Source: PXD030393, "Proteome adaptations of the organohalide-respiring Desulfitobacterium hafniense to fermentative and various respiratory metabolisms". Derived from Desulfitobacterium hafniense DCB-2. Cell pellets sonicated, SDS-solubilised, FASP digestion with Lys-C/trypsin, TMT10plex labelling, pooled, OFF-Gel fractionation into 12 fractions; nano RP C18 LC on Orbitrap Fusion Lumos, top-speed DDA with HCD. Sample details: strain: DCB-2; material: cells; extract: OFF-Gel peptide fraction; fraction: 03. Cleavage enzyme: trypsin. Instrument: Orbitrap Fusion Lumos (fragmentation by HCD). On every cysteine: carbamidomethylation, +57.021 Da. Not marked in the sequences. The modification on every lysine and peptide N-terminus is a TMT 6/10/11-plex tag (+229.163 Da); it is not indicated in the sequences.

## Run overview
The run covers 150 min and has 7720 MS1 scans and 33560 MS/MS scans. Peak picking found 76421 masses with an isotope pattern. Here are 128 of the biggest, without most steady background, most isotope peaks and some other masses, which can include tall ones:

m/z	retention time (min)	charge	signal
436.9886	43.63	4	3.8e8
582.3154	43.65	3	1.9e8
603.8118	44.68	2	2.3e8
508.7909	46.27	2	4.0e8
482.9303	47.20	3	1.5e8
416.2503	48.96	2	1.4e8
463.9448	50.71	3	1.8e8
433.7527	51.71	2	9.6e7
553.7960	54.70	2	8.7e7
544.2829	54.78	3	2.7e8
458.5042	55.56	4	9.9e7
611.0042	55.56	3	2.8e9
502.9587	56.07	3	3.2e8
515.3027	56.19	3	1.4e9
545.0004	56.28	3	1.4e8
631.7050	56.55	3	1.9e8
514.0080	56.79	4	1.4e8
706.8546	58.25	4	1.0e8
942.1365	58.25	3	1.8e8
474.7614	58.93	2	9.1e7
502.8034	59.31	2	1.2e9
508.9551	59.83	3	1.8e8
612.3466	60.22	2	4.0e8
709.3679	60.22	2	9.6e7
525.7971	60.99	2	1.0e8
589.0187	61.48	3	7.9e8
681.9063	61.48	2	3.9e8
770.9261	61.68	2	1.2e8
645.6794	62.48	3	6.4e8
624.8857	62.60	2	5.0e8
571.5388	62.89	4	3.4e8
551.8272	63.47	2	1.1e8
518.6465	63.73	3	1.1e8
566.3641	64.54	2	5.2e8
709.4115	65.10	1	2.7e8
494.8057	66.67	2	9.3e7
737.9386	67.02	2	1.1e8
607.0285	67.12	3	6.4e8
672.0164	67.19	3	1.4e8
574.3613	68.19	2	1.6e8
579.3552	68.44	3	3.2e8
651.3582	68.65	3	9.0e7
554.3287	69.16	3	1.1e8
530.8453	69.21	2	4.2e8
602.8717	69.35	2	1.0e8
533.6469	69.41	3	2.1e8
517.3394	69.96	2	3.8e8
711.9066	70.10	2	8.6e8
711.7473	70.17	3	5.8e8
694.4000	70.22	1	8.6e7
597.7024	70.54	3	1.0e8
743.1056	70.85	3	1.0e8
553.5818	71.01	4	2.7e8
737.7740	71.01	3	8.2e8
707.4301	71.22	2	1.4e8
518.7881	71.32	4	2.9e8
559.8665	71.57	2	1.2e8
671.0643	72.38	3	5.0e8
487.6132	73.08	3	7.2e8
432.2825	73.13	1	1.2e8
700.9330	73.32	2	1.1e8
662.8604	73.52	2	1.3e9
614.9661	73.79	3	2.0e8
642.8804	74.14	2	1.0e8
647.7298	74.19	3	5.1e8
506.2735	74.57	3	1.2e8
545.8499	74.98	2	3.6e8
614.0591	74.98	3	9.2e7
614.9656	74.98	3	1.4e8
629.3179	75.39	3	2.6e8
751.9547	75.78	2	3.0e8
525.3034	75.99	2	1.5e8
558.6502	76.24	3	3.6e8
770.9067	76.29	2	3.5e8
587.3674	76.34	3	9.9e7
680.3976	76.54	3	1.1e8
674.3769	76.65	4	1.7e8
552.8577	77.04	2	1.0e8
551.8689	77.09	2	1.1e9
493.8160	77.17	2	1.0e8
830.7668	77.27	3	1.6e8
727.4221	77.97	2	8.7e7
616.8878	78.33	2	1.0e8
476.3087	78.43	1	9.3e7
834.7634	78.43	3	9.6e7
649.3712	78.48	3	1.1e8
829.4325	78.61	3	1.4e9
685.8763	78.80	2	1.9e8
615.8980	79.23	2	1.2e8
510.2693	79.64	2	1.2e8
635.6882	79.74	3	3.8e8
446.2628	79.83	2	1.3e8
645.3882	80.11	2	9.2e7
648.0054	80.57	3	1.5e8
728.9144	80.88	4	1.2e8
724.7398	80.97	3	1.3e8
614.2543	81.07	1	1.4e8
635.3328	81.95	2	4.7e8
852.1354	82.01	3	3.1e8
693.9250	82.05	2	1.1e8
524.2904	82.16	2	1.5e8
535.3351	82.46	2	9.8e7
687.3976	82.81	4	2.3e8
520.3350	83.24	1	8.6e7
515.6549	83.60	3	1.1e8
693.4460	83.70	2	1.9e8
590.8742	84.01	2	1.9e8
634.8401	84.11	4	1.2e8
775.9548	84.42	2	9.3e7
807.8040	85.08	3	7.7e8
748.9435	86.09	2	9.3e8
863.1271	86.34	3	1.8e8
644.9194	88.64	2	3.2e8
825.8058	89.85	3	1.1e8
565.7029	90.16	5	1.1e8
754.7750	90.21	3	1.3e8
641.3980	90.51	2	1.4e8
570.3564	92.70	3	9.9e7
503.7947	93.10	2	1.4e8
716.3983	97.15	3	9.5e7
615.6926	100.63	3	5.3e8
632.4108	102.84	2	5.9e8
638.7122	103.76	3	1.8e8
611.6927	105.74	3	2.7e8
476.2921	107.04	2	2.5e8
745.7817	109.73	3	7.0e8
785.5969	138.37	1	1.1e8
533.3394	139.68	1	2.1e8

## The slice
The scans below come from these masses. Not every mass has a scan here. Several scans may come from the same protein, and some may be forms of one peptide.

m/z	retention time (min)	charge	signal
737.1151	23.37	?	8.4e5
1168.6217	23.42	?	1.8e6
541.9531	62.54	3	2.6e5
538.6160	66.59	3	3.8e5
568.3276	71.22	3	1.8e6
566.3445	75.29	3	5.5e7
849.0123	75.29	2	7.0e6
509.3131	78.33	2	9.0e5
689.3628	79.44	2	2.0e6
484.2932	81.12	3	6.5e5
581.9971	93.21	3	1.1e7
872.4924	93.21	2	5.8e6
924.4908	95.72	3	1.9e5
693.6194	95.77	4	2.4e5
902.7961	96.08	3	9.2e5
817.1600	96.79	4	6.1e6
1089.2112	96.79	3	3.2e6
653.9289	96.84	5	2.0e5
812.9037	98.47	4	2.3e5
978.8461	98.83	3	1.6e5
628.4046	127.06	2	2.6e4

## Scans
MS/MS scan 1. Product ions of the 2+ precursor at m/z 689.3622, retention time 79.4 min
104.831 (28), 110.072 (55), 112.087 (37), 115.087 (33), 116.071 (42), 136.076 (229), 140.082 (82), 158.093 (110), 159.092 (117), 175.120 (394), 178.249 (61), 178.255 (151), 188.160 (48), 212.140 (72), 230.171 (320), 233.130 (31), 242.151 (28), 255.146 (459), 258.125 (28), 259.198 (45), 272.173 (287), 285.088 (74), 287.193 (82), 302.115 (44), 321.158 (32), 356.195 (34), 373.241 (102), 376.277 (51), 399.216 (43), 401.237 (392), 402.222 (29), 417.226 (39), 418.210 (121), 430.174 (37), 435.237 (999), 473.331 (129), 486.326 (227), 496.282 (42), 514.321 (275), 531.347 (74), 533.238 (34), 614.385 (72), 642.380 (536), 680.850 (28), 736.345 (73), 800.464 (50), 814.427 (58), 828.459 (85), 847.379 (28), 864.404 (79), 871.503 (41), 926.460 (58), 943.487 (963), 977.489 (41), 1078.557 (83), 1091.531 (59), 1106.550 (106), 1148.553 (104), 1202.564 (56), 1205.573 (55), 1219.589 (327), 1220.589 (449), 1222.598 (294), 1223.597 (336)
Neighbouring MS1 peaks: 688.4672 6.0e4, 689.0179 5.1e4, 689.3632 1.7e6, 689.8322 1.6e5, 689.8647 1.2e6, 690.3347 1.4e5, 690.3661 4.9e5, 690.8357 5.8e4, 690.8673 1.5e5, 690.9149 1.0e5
Ions assigned:
y1 175.12
y2 272.17
y3 435.24
y5 736.35
y6 864.40
y7 977.49
y8 1091.53
b1 287.19
b2 401.24
b3 514.32
b4 642.38
b5 828.46
b6 943.49
b7 1106.55
y1-NH3 158.09
y2-NH3 255.15
y3-H2O 417.23
y3-NH3 418.21
y4-NH3 533.24
y6-NH3 847.38
b6-NH3 926.46
a1 259.20
a2 373.24
a3 486.33
a4 614.39
a5 800.46
a7 1078.56
p-NH3²⁺ 680.85
internal IQ 242.15
internal WD 302.12
internal NIQ 356.20
internal QWD 430.17
imm. R-NH3 112.09
imm. Y 136.08
imm. W 159.09
tag ion 230.17
Sequence: GNIQWDYPR
P(correct): 99%

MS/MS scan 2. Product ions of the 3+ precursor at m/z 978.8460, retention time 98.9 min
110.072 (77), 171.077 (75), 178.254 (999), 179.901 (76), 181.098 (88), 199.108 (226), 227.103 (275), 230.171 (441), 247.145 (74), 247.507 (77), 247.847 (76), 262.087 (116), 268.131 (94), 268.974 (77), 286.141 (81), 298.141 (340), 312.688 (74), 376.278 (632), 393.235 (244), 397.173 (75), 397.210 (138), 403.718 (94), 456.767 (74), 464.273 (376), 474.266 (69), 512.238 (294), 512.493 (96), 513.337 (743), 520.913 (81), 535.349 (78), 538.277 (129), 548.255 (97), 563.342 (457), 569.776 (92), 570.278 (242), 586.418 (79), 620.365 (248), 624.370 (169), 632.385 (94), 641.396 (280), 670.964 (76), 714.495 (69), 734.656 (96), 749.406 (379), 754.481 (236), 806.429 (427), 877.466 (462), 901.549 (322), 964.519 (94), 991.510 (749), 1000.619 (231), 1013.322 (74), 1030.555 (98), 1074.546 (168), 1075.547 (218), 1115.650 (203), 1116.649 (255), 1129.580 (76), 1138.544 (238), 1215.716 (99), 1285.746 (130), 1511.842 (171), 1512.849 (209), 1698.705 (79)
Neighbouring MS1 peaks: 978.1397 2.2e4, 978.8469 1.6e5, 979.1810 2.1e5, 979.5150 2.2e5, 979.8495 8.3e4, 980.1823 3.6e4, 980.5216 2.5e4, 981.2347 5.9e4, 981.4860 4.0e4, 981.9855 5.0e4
Ions assigned:
y1 376.28
y2 513.34
y3 641.40
y4 754.48
y5 901.55
y6 1000.62
y7 1115.65
y9 1285.75
y11 1511.84
b1 393.24
b2 464.27
b3 563.34
b4 620.37
b5 749.41
b6 806.43
b7 877.47
b8 991.51
b9 1138.54
y3-NH3 624.37
y3-NH3²⁺ 312.69
b9-CH4SO 1074.55
a3 535.35
internal TP-H2O 181.10
internal TP 199.11
internal PE 227.10
internal VF 247.15
internal NM(ox) 262.09
internal VGE-H2O 268.13
internal VGE 286.14
internal PEA 298.14
internal PEAV 397.21
internal PSTPE 512.24
imm. H 110.07
tag ion 230.17
b9-CH4SO M+1 1075.55
y7 M+1 1116.65
y11 M+1 1512.85
Sequence: YAVGEGANM(ox)PSTPEAVDVFLQHK
P(correct): 99%

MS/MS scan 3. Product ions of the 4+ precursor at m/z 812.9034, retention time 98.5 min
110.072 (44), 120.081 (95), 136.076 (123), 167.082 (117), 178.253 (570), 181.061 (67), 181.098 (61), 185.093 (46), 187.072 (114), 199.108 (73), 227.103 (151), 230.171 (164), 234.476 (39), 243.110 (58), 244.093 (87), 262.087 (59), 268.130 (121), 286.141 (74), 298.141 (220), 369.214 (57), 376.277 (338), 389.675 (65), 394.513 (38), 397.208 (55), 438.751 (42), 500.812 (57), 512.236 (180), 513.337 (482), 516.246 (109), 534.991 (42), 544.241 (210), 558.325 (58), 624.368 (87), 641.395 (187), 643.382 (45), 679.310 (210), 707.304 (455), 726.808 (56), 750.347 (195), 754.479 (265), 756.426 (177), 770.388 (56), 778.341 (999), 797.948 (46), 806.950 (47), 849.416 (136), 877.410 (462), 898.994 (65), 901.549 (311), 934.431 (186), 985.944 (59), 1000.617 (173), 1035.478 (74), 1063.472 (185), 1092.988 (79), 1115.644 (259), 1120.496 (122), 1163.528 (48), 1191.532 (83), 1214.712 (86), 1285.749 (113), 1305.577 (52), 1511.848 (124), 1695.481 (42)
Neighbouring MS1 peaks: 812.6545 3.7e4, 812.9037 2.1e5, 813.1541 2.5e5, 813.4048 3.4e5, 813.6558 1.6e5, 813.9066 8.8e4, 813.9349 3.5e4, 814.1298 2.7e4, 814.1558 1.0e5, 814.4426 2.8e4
Relative to scan 2, the neutral mass is about 314.07 Da heavier. Recurring here: scan 2's y2, y3, y4, y5, y6, y7, y9 and y11. Shifted by that mass: that scan's b1 to 707.30 (b4 here), b2 to 778.34 (b5 here), b3 to 877.41 (b6 here), b4 to 934.43 (b7 here), b5 to 1063.47 (b8 here).
Ions assigned:
y1 376.28
y2 513.34
y3 641.40
y4 754.48
y5 901.55
y6 1000.62
y6²⁺ 500.81
y7 1115.64
y7²⁺ 558.33
y8 1214.71
y9 1285.75
y9²⁺ 643.38
y11 1511.85
y11²⁺ 756.43
y12²⁺ 806.95
y14²⁺ 898.99
b3 544.24
b4 707.30
b5 778.34
b6 877.41
b7 934.43
b8 1063.47
b9 1120.50
b10 1191.53
b11 1305.58
y3-NH3 624.37
y12-H2O²⁺ 797.95
a3 516.25
a4 679.31
a5 750.35
a6 849.42
a8 1035.48
internal PS-H2O 167.08
internal TP-H2O 181.10
internal PS 185.09
internal GE 187.07
internal TP 199.11
internal PE 227.10
internal GAN 243.11
internal GEG 244.09
internal NM(ox) 262.09
internal VGE-H2O 268.13
internal VGE 286.14
internal PEA 298.14
internal PEAV 397.21
internal PSTPE 512.24
imm. H 110.07
imm. F 120.08
imm. Y 136.08
tag ion 230.17
Sequence: N(-nh3)GCYAVGEGANM(ox)PSTPEAVDVFLQHK
P(correct): 75%

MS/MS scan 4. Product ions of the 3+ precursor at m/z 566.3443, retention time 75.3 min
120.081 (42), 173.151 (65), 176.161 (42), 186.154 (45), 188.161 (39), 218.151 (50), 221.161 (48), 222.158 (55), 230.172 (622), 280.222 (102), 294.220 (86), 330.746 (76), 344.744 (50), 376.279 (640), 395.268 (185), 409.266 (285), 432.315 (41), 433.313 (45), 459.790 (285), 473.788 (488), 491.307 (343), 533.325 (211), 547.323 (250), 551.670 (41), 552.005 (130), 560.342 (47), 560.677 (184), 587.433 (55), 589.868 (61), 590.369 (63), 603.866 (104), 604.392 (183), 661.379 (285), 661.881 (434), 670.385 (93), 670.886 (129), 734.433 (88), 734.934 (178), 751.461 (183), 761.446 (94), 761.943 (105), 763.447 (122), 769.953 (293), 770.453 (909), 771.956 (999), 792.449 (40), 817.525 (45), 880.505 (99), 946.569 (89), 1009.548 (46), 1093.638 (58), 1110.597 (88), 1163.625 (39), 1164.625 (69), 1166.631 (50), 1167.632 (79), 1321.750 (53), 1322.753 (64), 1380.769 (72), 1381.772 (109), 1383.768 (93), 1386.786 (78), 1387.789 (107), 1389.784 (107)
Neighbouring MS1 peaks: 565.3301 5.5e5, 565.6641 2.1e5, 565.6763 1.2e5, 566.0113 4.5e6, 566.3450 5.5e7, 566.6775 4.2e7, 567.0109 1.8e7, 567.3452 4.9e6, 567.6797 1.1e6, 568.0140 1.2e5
Ions assigned:
y1 376.28
y2 491.31
y3 604.39
y4 751.46
y5 880.51
y6 1009.55
y7 1110.60
b1 587.43
b1²⁺ 294.22
b2²⁺ 344.74
b3 817.53
b3²⁺ 409.27
b4 946.57
b4²⁺ 473.79
b5 1093.64
b5²⁺ 547.32
b6²⁺ 603.87
b7 1321.75
b7²⁺ 661.38
y4-NH3 734.43
p-H2O³⁺ 560.34
imm. F 120.08
tag ion 230.17
b7²⁺ M+1 661.88
b7 M+1 1322.75
Sequence: KTEEFLDK
P(correct): 99%

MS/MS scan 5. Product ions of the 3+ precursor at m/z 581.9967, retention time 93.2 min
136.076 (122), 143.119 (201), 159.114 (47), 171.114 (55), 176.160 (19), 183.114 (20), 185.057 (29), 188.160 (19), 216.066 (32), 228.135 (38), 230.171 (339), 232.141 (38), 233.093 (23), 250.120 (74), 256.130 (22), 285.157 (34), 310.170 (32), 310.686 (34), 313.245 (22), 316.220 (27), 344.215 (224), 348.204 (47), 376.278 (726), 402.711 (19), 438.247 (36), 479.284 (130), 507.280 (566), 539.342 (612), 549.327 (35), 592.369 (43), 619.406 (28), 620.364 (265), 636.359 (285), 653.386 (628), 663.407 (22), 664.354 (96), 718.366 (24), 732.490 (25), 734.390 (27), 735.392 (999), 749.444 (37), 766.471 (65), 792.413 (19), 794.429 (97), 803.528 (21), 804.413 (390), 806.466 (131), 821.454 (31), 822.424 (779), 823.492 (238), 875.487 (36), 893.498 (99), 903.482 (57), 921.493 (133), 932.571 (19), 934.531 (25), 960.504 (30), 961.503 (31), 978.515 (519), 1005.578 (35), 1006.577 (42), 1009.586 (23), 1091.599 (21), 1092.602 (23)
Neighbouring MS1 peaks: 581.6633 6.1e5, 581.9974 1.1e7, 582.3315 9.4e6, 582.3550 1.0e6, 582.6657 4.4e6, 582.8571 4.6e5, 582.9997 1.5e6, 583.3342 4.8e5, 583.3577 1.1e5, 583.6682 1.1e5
Ions assigned:
y1 376.28
y2 539.34
y3 653.39
y4 766.47
y5 823.49
y7 1009.59
b1 344.22
b2 507.28
b3 620.36
b4 735.39
b5 822.42
b6 921.49
b7 978.52
b8 1091.60
y3-NH3 636.36
y4-NH3 749.44
y5-NH3 806.47
b4-NH3 718.37
b5-H2O 804.41
b6-H2O 903.48
b7-H2O 960.50
a1 316.22
a2 479.28
a3 592.37
a5 794.43
a6 893.50
internal GL-CO 143.12
internal GL 171.11
internal LN 228.14
internal GLN 285.16
imm. Y 136.08
tag ion 230.17
b7-H2O M+1 961.50
b8 M+1 1092.60
Sequence: NYLDSVGLNYK
P(correct): 99%

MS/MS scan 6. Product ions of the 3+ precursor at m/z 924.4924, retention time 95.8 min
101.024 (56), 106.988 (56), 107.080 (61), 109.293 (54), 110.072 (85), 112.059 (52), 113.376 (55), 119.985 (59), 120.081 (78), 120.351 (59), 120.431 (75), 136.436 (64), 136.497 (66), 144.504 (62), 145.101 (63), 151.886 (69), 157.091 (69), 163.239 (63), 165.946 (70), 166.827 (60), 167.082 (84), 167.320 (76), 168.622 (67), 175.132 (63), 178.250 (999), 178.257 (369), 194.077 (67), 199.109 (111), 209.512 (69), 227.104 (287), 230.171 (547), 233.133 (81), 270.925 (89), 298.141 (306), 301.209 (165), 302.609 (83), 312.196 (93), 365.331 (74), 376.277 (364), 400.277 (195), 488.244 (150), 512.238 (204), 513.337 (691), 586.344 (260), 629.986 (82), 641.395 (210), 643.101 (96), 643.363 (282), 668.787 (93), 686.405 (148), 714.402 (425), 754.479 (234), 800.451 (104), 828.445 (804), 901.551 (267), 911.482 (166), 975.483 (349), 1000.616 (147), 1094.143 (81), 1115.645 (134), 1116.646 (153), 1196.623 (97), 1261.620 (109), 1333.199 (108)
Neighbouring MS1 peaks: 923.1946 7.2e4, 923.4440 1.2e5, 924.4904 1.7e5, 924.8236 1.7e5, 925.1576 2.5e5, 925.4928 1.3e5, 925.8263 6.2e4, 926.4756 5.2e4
Relative to scan 2, the neutral mass is about 163.06 Da lighter. Shared peaks include that scan's y1, y2, y3, y4, y5, y6 and y7. Moved by the same mass: that scan's b2 to 301.21 (b1 here), b3 to 400.28 (b2 here), b5 to 586.34 (b4 here), b6 to 643.36 (b5 here), b7 to 714.40 (b6 here).
Ions assigned:
y1 376.28
y2 513.34
y3 641.40
y4 754.48
y5 901.55
y6 1000.62
y7 1115.65
b1 301.21
b2 400.28
b4 586.34
b5 643.36
b6 714.40
b7 828.45
b8 975.48
b8-CH4SO 911.48
b11-CH4SO 1196.62
a6 686.41
a7 800.45
internal TP 199.11
internal PE 227.10
internal PEA 298.14
internal PSTPE 512.24
imm. H 110.07
imm. F 120.08
tag ion 230.17
y7 M+1 1116.65
Sequence: AVGEGANM(ox)PSTPEAVDVFLQHK
P(correct): 99%

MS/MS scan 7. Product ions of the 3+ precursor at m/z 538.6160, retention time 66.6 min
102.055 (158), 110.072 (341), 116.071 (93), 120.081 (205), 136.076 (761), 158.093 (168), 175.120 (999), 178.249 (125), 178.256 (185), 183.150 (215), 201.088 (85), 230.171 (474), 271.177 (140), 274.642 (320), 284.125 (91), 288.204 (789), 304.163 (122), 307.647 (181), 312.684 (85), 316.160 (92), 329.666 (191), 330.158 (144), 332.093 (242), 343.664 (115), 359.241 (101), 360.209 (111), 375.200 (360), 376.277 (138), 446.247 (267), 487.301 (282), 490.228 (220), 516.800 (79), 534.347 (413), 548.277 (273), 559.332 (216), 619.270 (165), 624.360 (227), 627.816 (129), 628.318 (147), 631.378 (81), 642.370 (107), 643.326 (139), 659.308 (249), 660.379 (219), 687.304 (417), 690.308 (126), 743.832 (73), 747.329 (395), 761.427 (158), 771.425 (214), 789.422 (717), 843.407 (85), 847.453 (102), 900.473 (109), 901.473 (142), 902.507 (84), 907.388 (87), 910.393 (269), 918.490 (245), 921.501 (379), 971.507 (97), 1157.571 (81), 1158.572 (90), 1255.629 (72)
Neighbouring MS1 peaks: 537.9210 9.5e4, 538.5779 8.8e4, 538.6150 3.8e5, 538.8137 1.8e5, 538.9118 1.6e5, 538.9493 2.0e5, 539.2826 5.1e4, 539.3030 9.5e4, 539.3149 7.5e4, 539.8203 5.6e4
Ions assigned: none made
Sequence: unidentified

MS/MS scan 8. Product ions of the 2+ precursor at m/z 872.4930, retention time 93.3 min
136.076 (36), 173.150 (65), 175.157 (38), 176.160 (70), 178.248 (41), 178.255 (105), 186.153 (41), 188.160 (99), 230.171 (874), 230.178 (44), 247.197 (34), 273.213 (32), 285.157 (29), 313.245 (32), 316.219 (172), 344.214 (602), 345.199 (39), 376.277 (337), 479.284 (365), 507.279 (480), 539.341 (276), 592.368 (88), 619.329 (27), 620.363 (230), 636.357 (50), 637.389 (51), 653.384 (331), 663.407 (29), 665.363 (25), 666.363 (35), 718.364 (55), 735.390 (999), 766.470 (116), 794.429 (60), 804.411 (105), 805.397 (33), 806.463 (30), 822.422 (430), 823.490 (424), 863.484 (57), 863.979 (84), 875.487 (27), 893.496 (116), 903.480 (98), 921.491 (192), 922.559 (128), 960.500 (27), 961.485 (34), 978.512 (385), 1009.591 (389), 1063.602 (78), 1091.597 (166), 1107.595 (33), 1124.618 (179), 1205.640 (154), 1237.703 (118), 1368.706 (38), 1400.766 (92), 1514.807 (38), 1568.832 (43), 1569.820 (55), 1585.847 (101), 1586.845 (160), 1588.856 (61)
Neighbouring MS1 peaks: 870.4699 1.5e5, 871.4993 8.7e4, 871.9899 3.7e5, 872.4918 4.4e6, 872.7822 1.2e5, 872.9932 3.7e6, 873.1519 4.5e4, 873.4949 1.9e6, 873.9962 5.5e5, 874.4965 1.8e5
The same neutral mass as scan 5, at another charge and at about the same time. The peaks in common include scan 5's b7, b8, y1, y2, y3, y4, y5 and y7.
Ions assigned:
y1 376.28
y2 539.34
y3 653.38
y4 766.47
y5 823.49
y6 922.56
y7 1009.59
y8 1124.62
y9 1237.70
y10 1400.77
b1 344.21
b2 507.28
b3 620.36
b4 735.39
b5 822.42
b6 921.49
b7 978.51
b8 1091.60
b9 1205.64
b10 1368.71
y3-NH3 636.36
y5-NH3 806.46
y8-NH3 1107.60
b4-NH3 718.36
b5-H2O 804.41
b5-NH3 805.40
b6-H2O 903.48
b7-H2O 960.50
b7-NH3 961.49
a1 316.22
a2 479.28
a3 592.37
a5 794.43
a6 893.50
a8 1063.60
p-H2O²⁺ 863.48
p-NH3²⁺ 863.98
internal GLN 285.16
imm. Y 136.08
tag ion 230.17
Sequence: NYLDSVGLNYK
P(correct): 99%

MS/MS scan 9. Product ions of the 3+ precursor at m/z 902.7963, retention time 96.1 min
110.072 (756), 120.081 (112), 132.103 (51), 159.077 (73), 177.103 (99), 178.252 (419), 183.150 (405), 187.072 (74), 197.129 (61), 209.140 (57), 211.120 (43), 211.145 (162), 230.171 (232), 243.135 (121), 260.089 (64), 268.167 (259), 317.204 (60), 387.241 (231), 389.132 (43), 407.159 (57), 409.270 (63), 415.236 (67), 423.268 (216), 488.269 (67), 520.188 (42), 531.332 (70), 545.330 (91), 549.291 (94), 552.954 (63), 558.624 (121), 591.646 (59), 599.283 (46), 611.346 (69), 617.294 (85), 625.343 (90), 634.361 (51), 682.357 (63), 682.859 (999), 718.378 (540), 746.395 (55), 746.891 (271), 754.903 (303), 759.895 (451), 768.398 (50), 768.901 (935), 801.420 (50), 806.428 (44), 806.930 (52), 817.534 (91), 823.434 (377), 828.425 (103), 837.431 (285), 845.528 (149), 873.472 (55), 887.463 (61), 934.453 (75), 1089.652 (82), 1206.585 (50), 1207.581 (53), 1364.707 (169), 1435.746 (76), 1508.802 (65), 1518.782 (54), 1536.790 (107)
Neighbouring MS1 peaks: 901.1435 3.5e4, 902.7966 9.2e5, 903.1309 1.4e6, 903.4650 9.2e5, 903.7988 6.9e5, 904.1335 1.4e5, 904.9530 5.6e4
Ions assigned:
y1 132.10
y9 934.45
b1 317.20
b3 488.27
b4 845.53
b4²⁺ 423.27
b6 1089.65
b6²⁺ 545.33
b7²⁺ 625.34
b8 1364.71
b8²⁺ 682.86
b9 1435.75
b9²⁺ 718.38
b10 1536.79
b10²⁺ 768.90
b11²⁺ 837.43
y2-H2O 243.14
b10-H2O 1518.78
b10-H2O²⁺ 759.90
b11-H2O²⁺ 828.43
a4 817.53
a10 1508.80
internal DA-CO 159.08
internal PI-CO 183.15
internal DA 187.07
internal VP 197.13
internal PI 211.15
internal SDG 260.09
internal PIG 268.17
internal SDGE 389.13
internal GFSD 407.16
internal PIGF 415.24
internal PFCD 520.19
internal PIGFSD 617.29
imm. H 110.07
imm. F 120.08
tag ion 230.17
Sequence: SGNKPFCDATHVPIGFSDGEL
P(correct): 99%

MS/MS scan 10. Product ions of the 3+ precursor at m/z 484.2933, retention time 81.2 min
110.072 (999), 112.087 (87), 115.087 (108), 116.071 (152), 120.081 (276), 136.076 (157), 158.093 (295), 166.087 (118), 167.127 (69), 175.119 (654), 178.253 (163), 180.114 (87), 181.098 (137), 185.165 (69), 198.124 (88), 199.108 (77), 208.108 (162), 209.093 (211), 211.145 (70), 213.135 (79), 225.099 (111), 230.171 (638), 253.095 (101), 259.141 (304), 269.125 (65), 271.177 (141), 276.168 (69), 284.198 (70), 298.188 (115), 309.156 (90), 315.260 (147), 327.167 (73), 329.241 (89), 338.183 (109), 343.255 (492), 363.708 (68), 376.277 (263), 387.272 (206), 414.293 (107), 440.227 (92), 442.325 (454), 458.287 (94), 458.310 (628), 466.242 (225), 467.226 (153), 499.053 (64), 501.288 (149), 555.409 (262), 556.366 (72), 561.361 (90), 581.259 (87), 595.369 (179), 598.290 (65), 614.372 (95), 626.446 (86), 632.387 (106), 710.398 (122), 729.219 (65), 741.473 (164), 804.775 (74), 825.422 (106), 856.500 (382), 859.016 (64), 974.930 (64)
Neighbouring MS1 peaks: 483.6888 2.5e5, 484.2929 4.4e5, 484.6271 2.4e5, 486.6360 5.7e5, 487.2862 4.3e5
Ions assigned:
y1 175.12
y3 387.27
y4 458.31
y5 595.37
y5²⁺ 298.19
y6 710.40
y7 825.42
b1 343.26
b2 442.33
b3 555.41
b4 626.45
b5 741.47
b6 856.50
y1-NH3 158.09
y2-NH3 271.18
a1 315.26
internal DH-CO 225.10
internal DH 253.10
internal VLA 284.20
imm. H 110.07
imm. R-NH3 112.09
tag ion 230.17
Sequence: IVLADDHAVLR
P(correct): 99%

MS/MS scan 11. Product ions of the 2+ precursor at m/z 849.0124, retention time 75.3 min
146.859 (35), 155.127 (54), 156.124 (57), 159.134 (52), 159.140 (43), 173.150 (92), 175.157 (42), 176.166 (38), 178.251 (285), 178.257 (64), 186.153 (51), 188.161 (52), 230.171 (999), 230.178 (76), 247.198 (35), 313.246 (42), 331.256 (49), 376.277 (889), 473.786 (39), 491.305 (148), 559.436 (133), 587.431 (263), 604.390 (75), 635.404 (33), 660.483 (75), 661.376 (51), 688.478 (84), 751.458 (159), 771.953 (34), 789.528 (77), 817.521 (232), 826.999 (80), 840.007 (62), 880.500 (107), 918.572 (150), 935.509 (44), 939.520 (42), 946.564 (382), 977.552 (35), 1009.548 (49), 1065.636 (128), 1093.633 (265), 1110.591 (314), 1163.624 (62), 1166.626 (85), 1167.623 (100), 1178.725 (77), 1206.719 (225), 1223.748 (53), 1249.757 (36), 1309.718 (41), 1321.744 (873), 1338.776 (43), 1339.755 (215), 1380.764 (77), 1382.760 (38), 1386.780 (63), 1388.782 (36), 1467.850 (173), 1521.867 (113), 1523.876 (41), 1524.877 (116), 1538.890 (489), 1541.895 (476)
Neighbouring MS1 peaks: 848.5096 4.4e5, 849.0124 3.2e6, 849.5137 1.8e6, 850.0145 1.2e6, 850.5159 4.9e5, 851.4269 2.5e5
The same neutral mass as scan 4, at another charge and at about the same time. Recurring here: that scan's b7²⁺, y1, y2, y3, y4, y5, y6 and y7.
Ions assigned:
y1 376.28
y2 491.31
y3 604.39
y4 751.46
y5 880.50
y6 1009.55
y7 1110.59
b1 587.43
b2 688.48
b3 817.52
b4 946.56
b4²⁺ 473.79
b5 1093.63
b6 1206.72
b7 1321.74
b7²⁺ 661.38
a1 559.44
a2 660.48
a3 789.53
a4 918.57
a5 1065.64
a6 1178.73
p-H2O²⁺ 840.01
tag ion 230.17
Sequence: KTEEFLDK
P(correct): 99%

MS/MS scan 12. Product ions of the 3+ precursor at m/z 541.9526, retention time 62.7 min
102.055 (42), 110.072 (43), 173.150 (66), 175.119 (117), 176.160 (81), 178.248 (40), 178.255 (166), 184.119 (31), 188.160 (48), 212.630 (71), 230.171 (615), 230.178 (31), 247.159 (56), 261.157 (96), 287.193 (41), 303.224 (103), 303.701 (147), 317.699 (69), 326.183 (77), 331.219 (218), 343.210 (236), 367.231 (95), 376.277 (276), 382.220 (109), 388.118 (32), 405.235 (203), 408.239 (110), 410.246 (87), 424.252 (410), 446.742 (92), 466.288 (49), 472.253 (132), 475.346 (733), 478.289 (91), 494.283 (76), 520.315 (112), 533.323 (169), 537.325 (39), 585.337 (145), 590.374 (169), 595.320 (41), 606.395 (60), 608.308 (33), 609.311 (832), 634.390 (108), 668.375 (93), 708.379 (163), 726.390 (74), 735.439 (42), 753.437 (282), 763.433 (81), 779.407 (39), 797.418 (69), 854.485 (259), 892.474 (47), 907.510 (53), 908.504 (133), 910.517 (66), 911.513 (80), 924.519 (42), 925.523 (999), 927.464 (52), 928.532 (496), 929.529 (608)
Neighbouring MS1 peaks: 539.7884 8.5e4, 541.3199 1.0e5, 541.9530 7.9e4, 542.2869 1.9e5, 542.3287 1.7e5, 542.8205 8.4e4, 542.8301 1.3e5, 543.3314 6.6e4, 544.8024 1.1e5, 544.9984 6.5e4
Ions assigned:
y1 175.12
y3 343.21
y4 472.25
y5 585.34
b1 367.23
b1²⁺ 184.12
b2 424.25
b2²⁺ 212.63
b3²⁺ 261.16
b4 634.39
b4²⁺ 317.70
b5 763.43
b5²⁺ 382.22
b6 892.47
b6²⁺ 446.74
y3-NH3 326.18
y6-CH4SO 668.38
y7-CH4SO 797.42
a4 606.40
a5 735.44
imm. E 102.06
imm. H 110.07
tag ion 230.17
Sequence: HGPLQ(deam)EM(ox)IEPAR
P(correct): 99%

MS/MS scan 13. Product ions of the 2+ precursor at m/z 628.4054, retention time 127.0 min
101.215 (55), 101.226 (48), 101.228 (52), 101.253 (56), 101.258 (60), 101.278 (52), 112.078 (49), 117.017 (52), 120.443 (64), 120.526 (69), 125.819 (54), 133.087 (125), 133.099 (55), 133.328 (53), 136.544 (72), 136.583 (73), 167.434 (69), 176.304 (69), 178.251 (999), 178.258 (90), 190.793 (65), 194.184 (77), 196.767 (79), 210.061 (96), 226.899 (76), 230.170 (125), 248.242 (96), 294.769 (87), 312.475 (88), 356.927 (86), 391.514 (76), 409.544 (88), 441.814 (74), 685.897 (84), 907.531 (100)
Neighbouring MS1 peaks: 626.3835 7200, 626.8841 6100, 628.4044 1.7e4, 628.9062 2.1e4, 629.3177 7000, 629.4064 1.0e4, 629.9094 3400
Ions assigned: none made
Sequence: unidentified

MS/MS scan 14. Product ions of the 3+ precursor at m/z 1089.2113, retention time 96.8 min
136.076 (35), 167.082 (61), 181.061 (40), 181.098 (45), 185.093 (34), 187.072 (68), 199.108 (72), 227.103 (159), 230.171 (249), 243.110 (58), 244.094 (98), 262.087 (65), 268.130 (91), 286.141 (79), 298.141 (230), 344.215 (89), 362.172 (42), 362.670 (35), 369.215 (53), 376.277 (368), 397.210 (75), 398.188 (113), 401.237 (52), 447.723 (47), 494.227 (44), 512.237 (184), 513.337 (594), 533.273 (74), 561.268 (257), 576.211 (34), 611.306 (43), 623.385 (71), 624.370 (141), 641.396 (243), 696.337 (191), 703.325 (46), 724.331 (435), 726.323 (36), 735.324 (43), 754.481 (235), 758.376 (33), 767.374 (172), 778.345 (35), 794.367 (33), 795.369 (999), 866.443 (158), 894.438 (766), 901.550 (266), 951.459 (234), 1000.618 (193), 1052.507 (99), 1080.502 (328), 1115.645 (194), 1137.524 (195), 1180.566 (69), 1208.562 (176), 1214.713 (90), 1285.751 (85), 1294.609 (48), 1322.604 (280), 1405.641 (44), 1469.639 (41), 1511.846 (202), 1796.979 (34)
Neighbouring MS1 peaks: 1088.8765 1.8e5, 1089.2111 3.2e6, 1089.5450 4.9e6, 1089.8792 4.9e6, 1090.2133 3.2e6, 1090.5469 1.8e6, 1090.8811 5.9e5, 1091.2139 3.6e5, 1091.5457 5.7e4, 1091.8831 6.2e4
Compared with scan 2, the neutral mass is about 331.10 Da heavier. Recurring here: scan 2's y2, y3, y4, y5, y6, y7, y9 and y11. Moved by the same mass: that scan's b1 to 724.33 (b4 here), b2 to 795.37 (b5 here), b3 to 894.44 (b6 here), b4 to 951.46 (b7 here), b5 to 1080.50 (b8 here).
Ions assigned:
y1 376.28
y2 513.34
y3 641.40
y4 754.48
y5 901.55
y6 1000.62
y7 1115.65
y8 1214.71
y9 1285.75
y11 1511.85
y14 1796.98
b1 344.22
b2 401.24
b3 561.27
b4 724.33
b5 795.37
b6 894.44
b7 951.46
b8 1080.50
b9 1137.52
b10 1208.56
b11 1322.60
b12 1469.64
y3-H2O 623.39
y3-NH3 624.37
b5-NH3 778.35
b12-CH4SO 1405.64
a3 533.27
a4 696.34
a5 767.37
a6 866.44
a8 1052.51
a10 1180.57
a11 1294.61
internal PS-H2O 167.08
internal TP-H2O 181.10
internal PS 185.09
internal GE 187.07
internal TP 199.11
internal PE 227.10
internal GAN 243.11
internal GEG 244.09
internal NM(ox) 262.09
internal VGE-H2O 268.13
internal VGE 286.14
internal PEA 298.14
internal DVF 362.17
internal PEAV 397.21
internal PSTPE 512.24
internal PEAVDV 611.31
imm. Y 136.08
tag ion 230.17
Sequence: NGCYAVGEGANM(ox)PSTPEAVDVFLQHK
P(correct): 99%

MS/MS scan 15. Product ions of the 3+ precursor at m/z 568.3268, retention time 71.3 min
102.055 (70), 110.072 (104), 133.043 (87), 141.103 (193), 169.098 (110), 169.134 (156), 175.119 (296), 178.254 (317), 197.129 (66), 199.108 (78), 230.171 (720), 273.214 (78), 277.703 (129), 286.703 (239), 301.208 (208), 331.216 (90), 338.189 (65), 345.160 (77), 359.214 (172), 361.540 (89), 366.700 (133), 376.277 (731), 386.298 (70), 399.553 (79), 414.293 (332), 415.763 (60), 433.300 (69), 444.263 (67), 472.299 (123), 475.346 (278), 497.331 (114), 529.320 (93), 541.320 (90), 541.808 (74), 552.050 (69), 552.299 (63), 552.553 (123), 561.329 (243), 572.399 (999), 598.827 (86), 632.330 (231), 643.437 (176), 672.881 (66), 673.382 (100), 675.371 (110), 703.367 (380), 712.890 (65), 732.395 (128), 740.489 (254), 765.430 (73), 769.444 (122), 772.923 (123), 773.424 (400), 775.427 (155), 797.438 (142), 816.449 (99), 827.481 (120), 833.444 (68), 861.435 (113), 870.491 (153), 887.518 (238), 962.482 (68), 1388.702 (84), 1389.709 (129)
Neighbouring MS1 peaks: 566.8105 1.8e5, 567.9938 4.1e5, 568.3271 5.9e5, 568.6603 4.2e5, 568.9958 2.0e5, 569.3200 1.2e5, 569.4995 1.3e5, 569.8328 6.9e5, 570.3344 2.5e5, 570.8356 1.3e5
Ions assigned:
y1 175.12
y3²⁺ 331.22
y5 887.52
y5²⁺ 444.26
y9²⁺ 672.88
b1 359.21
b2 472.30
b3 632.33
b4 703.37
b5 816.45
y5-NH3 870.49
internal LCA 345.16
imm. E 102.06
imm. C(cam) 133.04
tag ion 230.17
y9²⁺ M+1 673.38
Sequence: ELCALPEKER
P(correct): 95%
Apparently also in the isolation window: ALM(ox)NGETPAPVK, 3+, precursor 567.99. Ions: y1 376.28, b2 414.29, y2 475.35, b3 561.33, y3 572.40, y4 643.44, b4 675.37, b5 732.40, y5 740.49, b6 861.44, b7 962.48

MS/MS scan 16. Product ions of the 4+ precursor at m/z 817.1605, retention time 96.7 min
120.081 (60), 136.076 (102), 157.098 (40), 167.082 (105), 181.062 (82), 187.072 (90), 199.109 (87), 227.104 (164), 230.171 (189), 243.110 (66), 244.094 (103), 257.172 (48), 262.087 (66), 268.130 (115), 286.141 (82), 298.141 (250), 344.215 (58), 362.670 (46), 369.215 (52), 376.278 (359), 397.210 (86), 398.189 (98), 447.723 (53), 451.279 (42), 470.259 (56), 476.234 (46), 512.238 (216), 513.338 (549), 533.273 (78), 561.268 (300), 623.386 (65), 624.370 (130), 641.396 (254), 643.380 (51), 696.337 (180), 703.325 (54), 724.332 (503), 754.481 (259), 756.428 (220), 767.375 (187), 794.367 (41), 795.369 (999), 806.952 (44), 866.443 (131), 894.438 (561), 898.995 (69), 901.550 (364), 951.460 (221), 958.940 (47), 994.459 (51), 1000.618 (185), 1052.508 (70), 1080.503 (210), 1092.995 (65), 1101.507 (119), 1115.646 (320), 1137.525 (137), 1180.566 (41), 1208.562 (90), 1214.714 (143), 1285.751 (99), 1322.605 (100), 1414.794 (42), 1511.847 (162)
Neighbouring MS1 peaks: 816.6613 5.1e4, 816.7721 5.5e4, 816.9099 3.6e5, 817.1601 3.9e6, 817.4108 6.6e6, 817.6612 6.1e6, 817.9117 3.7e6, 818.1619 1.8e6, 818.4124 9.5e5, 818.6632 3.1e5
The same neutral mass as scan 14, at another charge and at about the same time. Shared peaks include that scan's y3, y4, y5, y6, y7, y8, y9 and y11.
Ions assigned:
y1 376.28
y2 513.34
y2²⁺ 257.17
y3 641.40
y4 754.48
y5 901.55
y5²⁺ 451.28
y6 1000.62
y7 1115.65
y8 1214.71
y9 1285.75
y9²⁺ 643.38
y10 1414.79
y11 1511.85
y11²⁺ 756.43
y12²⁺ 806.95
y14²⁺ 899.00
b1 344.22
b3 561.27
b4 724.33
b5 795.37
b6 894.44
b7 951.46
b8 1080.50
b9 1137.53
b10 1208.56
b11 1322.61
y3-H2O 623.39
y3-NH3 624.37
a3 533.27
a4 696.34
a5 767.38
a6 866.44
a8 1052.51
a10 1180.57
internal VG 157.10
internal GE 187.07
internal TP 199.11
internal PE 227.10
internal GAN 243.11
internal GEG 244.09
internal NM(ox) 262.09
internal VGE-H2O 268.13
internal VGE 286.14
internal PEA 298.14
internal PEAV 397.21
internal PSTPE 512.24
imm. F 120.08
imm. Y 136.08
tag ion 230.17
Sequence: NGCYAVGEGANM(ox)PSTPEAVDVFLQHK
P(correct): 99%

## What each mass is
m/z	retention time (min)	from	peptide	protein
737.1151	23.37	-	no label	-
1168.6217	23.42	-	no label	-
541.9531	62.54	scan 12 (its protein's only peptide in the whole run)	HGPLQ(deam)EM(ox)IEPAR	Uncharacterized protein (B8FP39) (rests on one peptide)
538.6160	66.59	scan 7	no label	-
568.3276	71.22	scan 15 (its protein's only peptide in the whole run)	ELCALPEKER	Initiation-control protein YabA (B8FY27) (rests on one peptide)
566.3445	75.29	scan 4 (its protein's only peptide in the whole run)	KTEEFLDK	Protein O-D-mannosyltransferase (B8FXR3) (rests on one peptide)
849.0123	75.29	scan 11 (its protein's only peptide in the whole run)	KTEEFLDK	Protein O-D-mannosyltransferase (B8FXR3) (rests on one peptide)
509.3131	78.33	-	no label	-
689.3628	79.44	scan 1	GNIQWDYPR	Ferredoxin-like protein (B8FX78)
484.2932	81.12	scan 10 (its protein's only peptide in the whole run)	IVLADDHAVLR	Stage 0 sporulation protein A homolog (B8G137) (rests on one peptide)
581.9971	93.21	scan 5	NYLDSVGLNYK	ABC transporter substrate-binding protein (B8FR72)
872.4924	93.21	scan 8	NYLDSVGLNYK	ABC transporter substrate-binding protein (B8FR72)
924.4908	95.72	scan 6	AVGEGANM(ox)PSTPEAVDVFLQHK	Glutamate dehydrogenase (B8G0B1)
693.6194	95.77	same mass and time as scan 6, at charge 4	AVGEGANM(ox)PSTPEAVDVFLQHK	Glutamate dehydrogenase (B8G0B1)
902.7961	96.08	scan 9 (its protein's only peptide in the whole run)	SGNKPFCDATHVPIGFSDGEL	Zinc finger CDGSH-type domain protein (B8FV11) (rests on one peptide)
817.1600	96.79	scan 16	NGCYAVGEGANM(ox)PSTPEAVDVFLQHK	Glutamate dehydrogenase (B8G0B1)
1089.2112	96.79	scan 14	NGCYAVGEGANM(ox)PSTPEAVDVFLQHK	Glutamate dehydrogenase (B8G0B1)
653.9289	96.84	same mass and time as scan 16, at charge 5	NGCYAVGEGANM(ox)PSTPEAVDVFLQHK	Glutamate dehydrogenase (B8G0B1)
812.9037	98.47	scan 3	N(-nh3)GCYAVGEGANM(ox)PSTPEAVDVFLQHK (uncertain)	Glutamate dehydrogenase (B8G0B1), if the peptide is right
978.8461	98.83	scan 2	YAVGEGANM(ox)PSTPEAVDVFLQHK	Glutamate dehydrogenase (B8G0B1)
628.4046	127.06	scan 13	no label	-

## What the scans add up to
- Scans 2, 6, 14 and 16: 3 peptides of Glutamate dehydrogenase (Dhaf_4852, B8G0B1). These scans cover residues 334-359 of its 444 residues. Scan 3 may belong here too.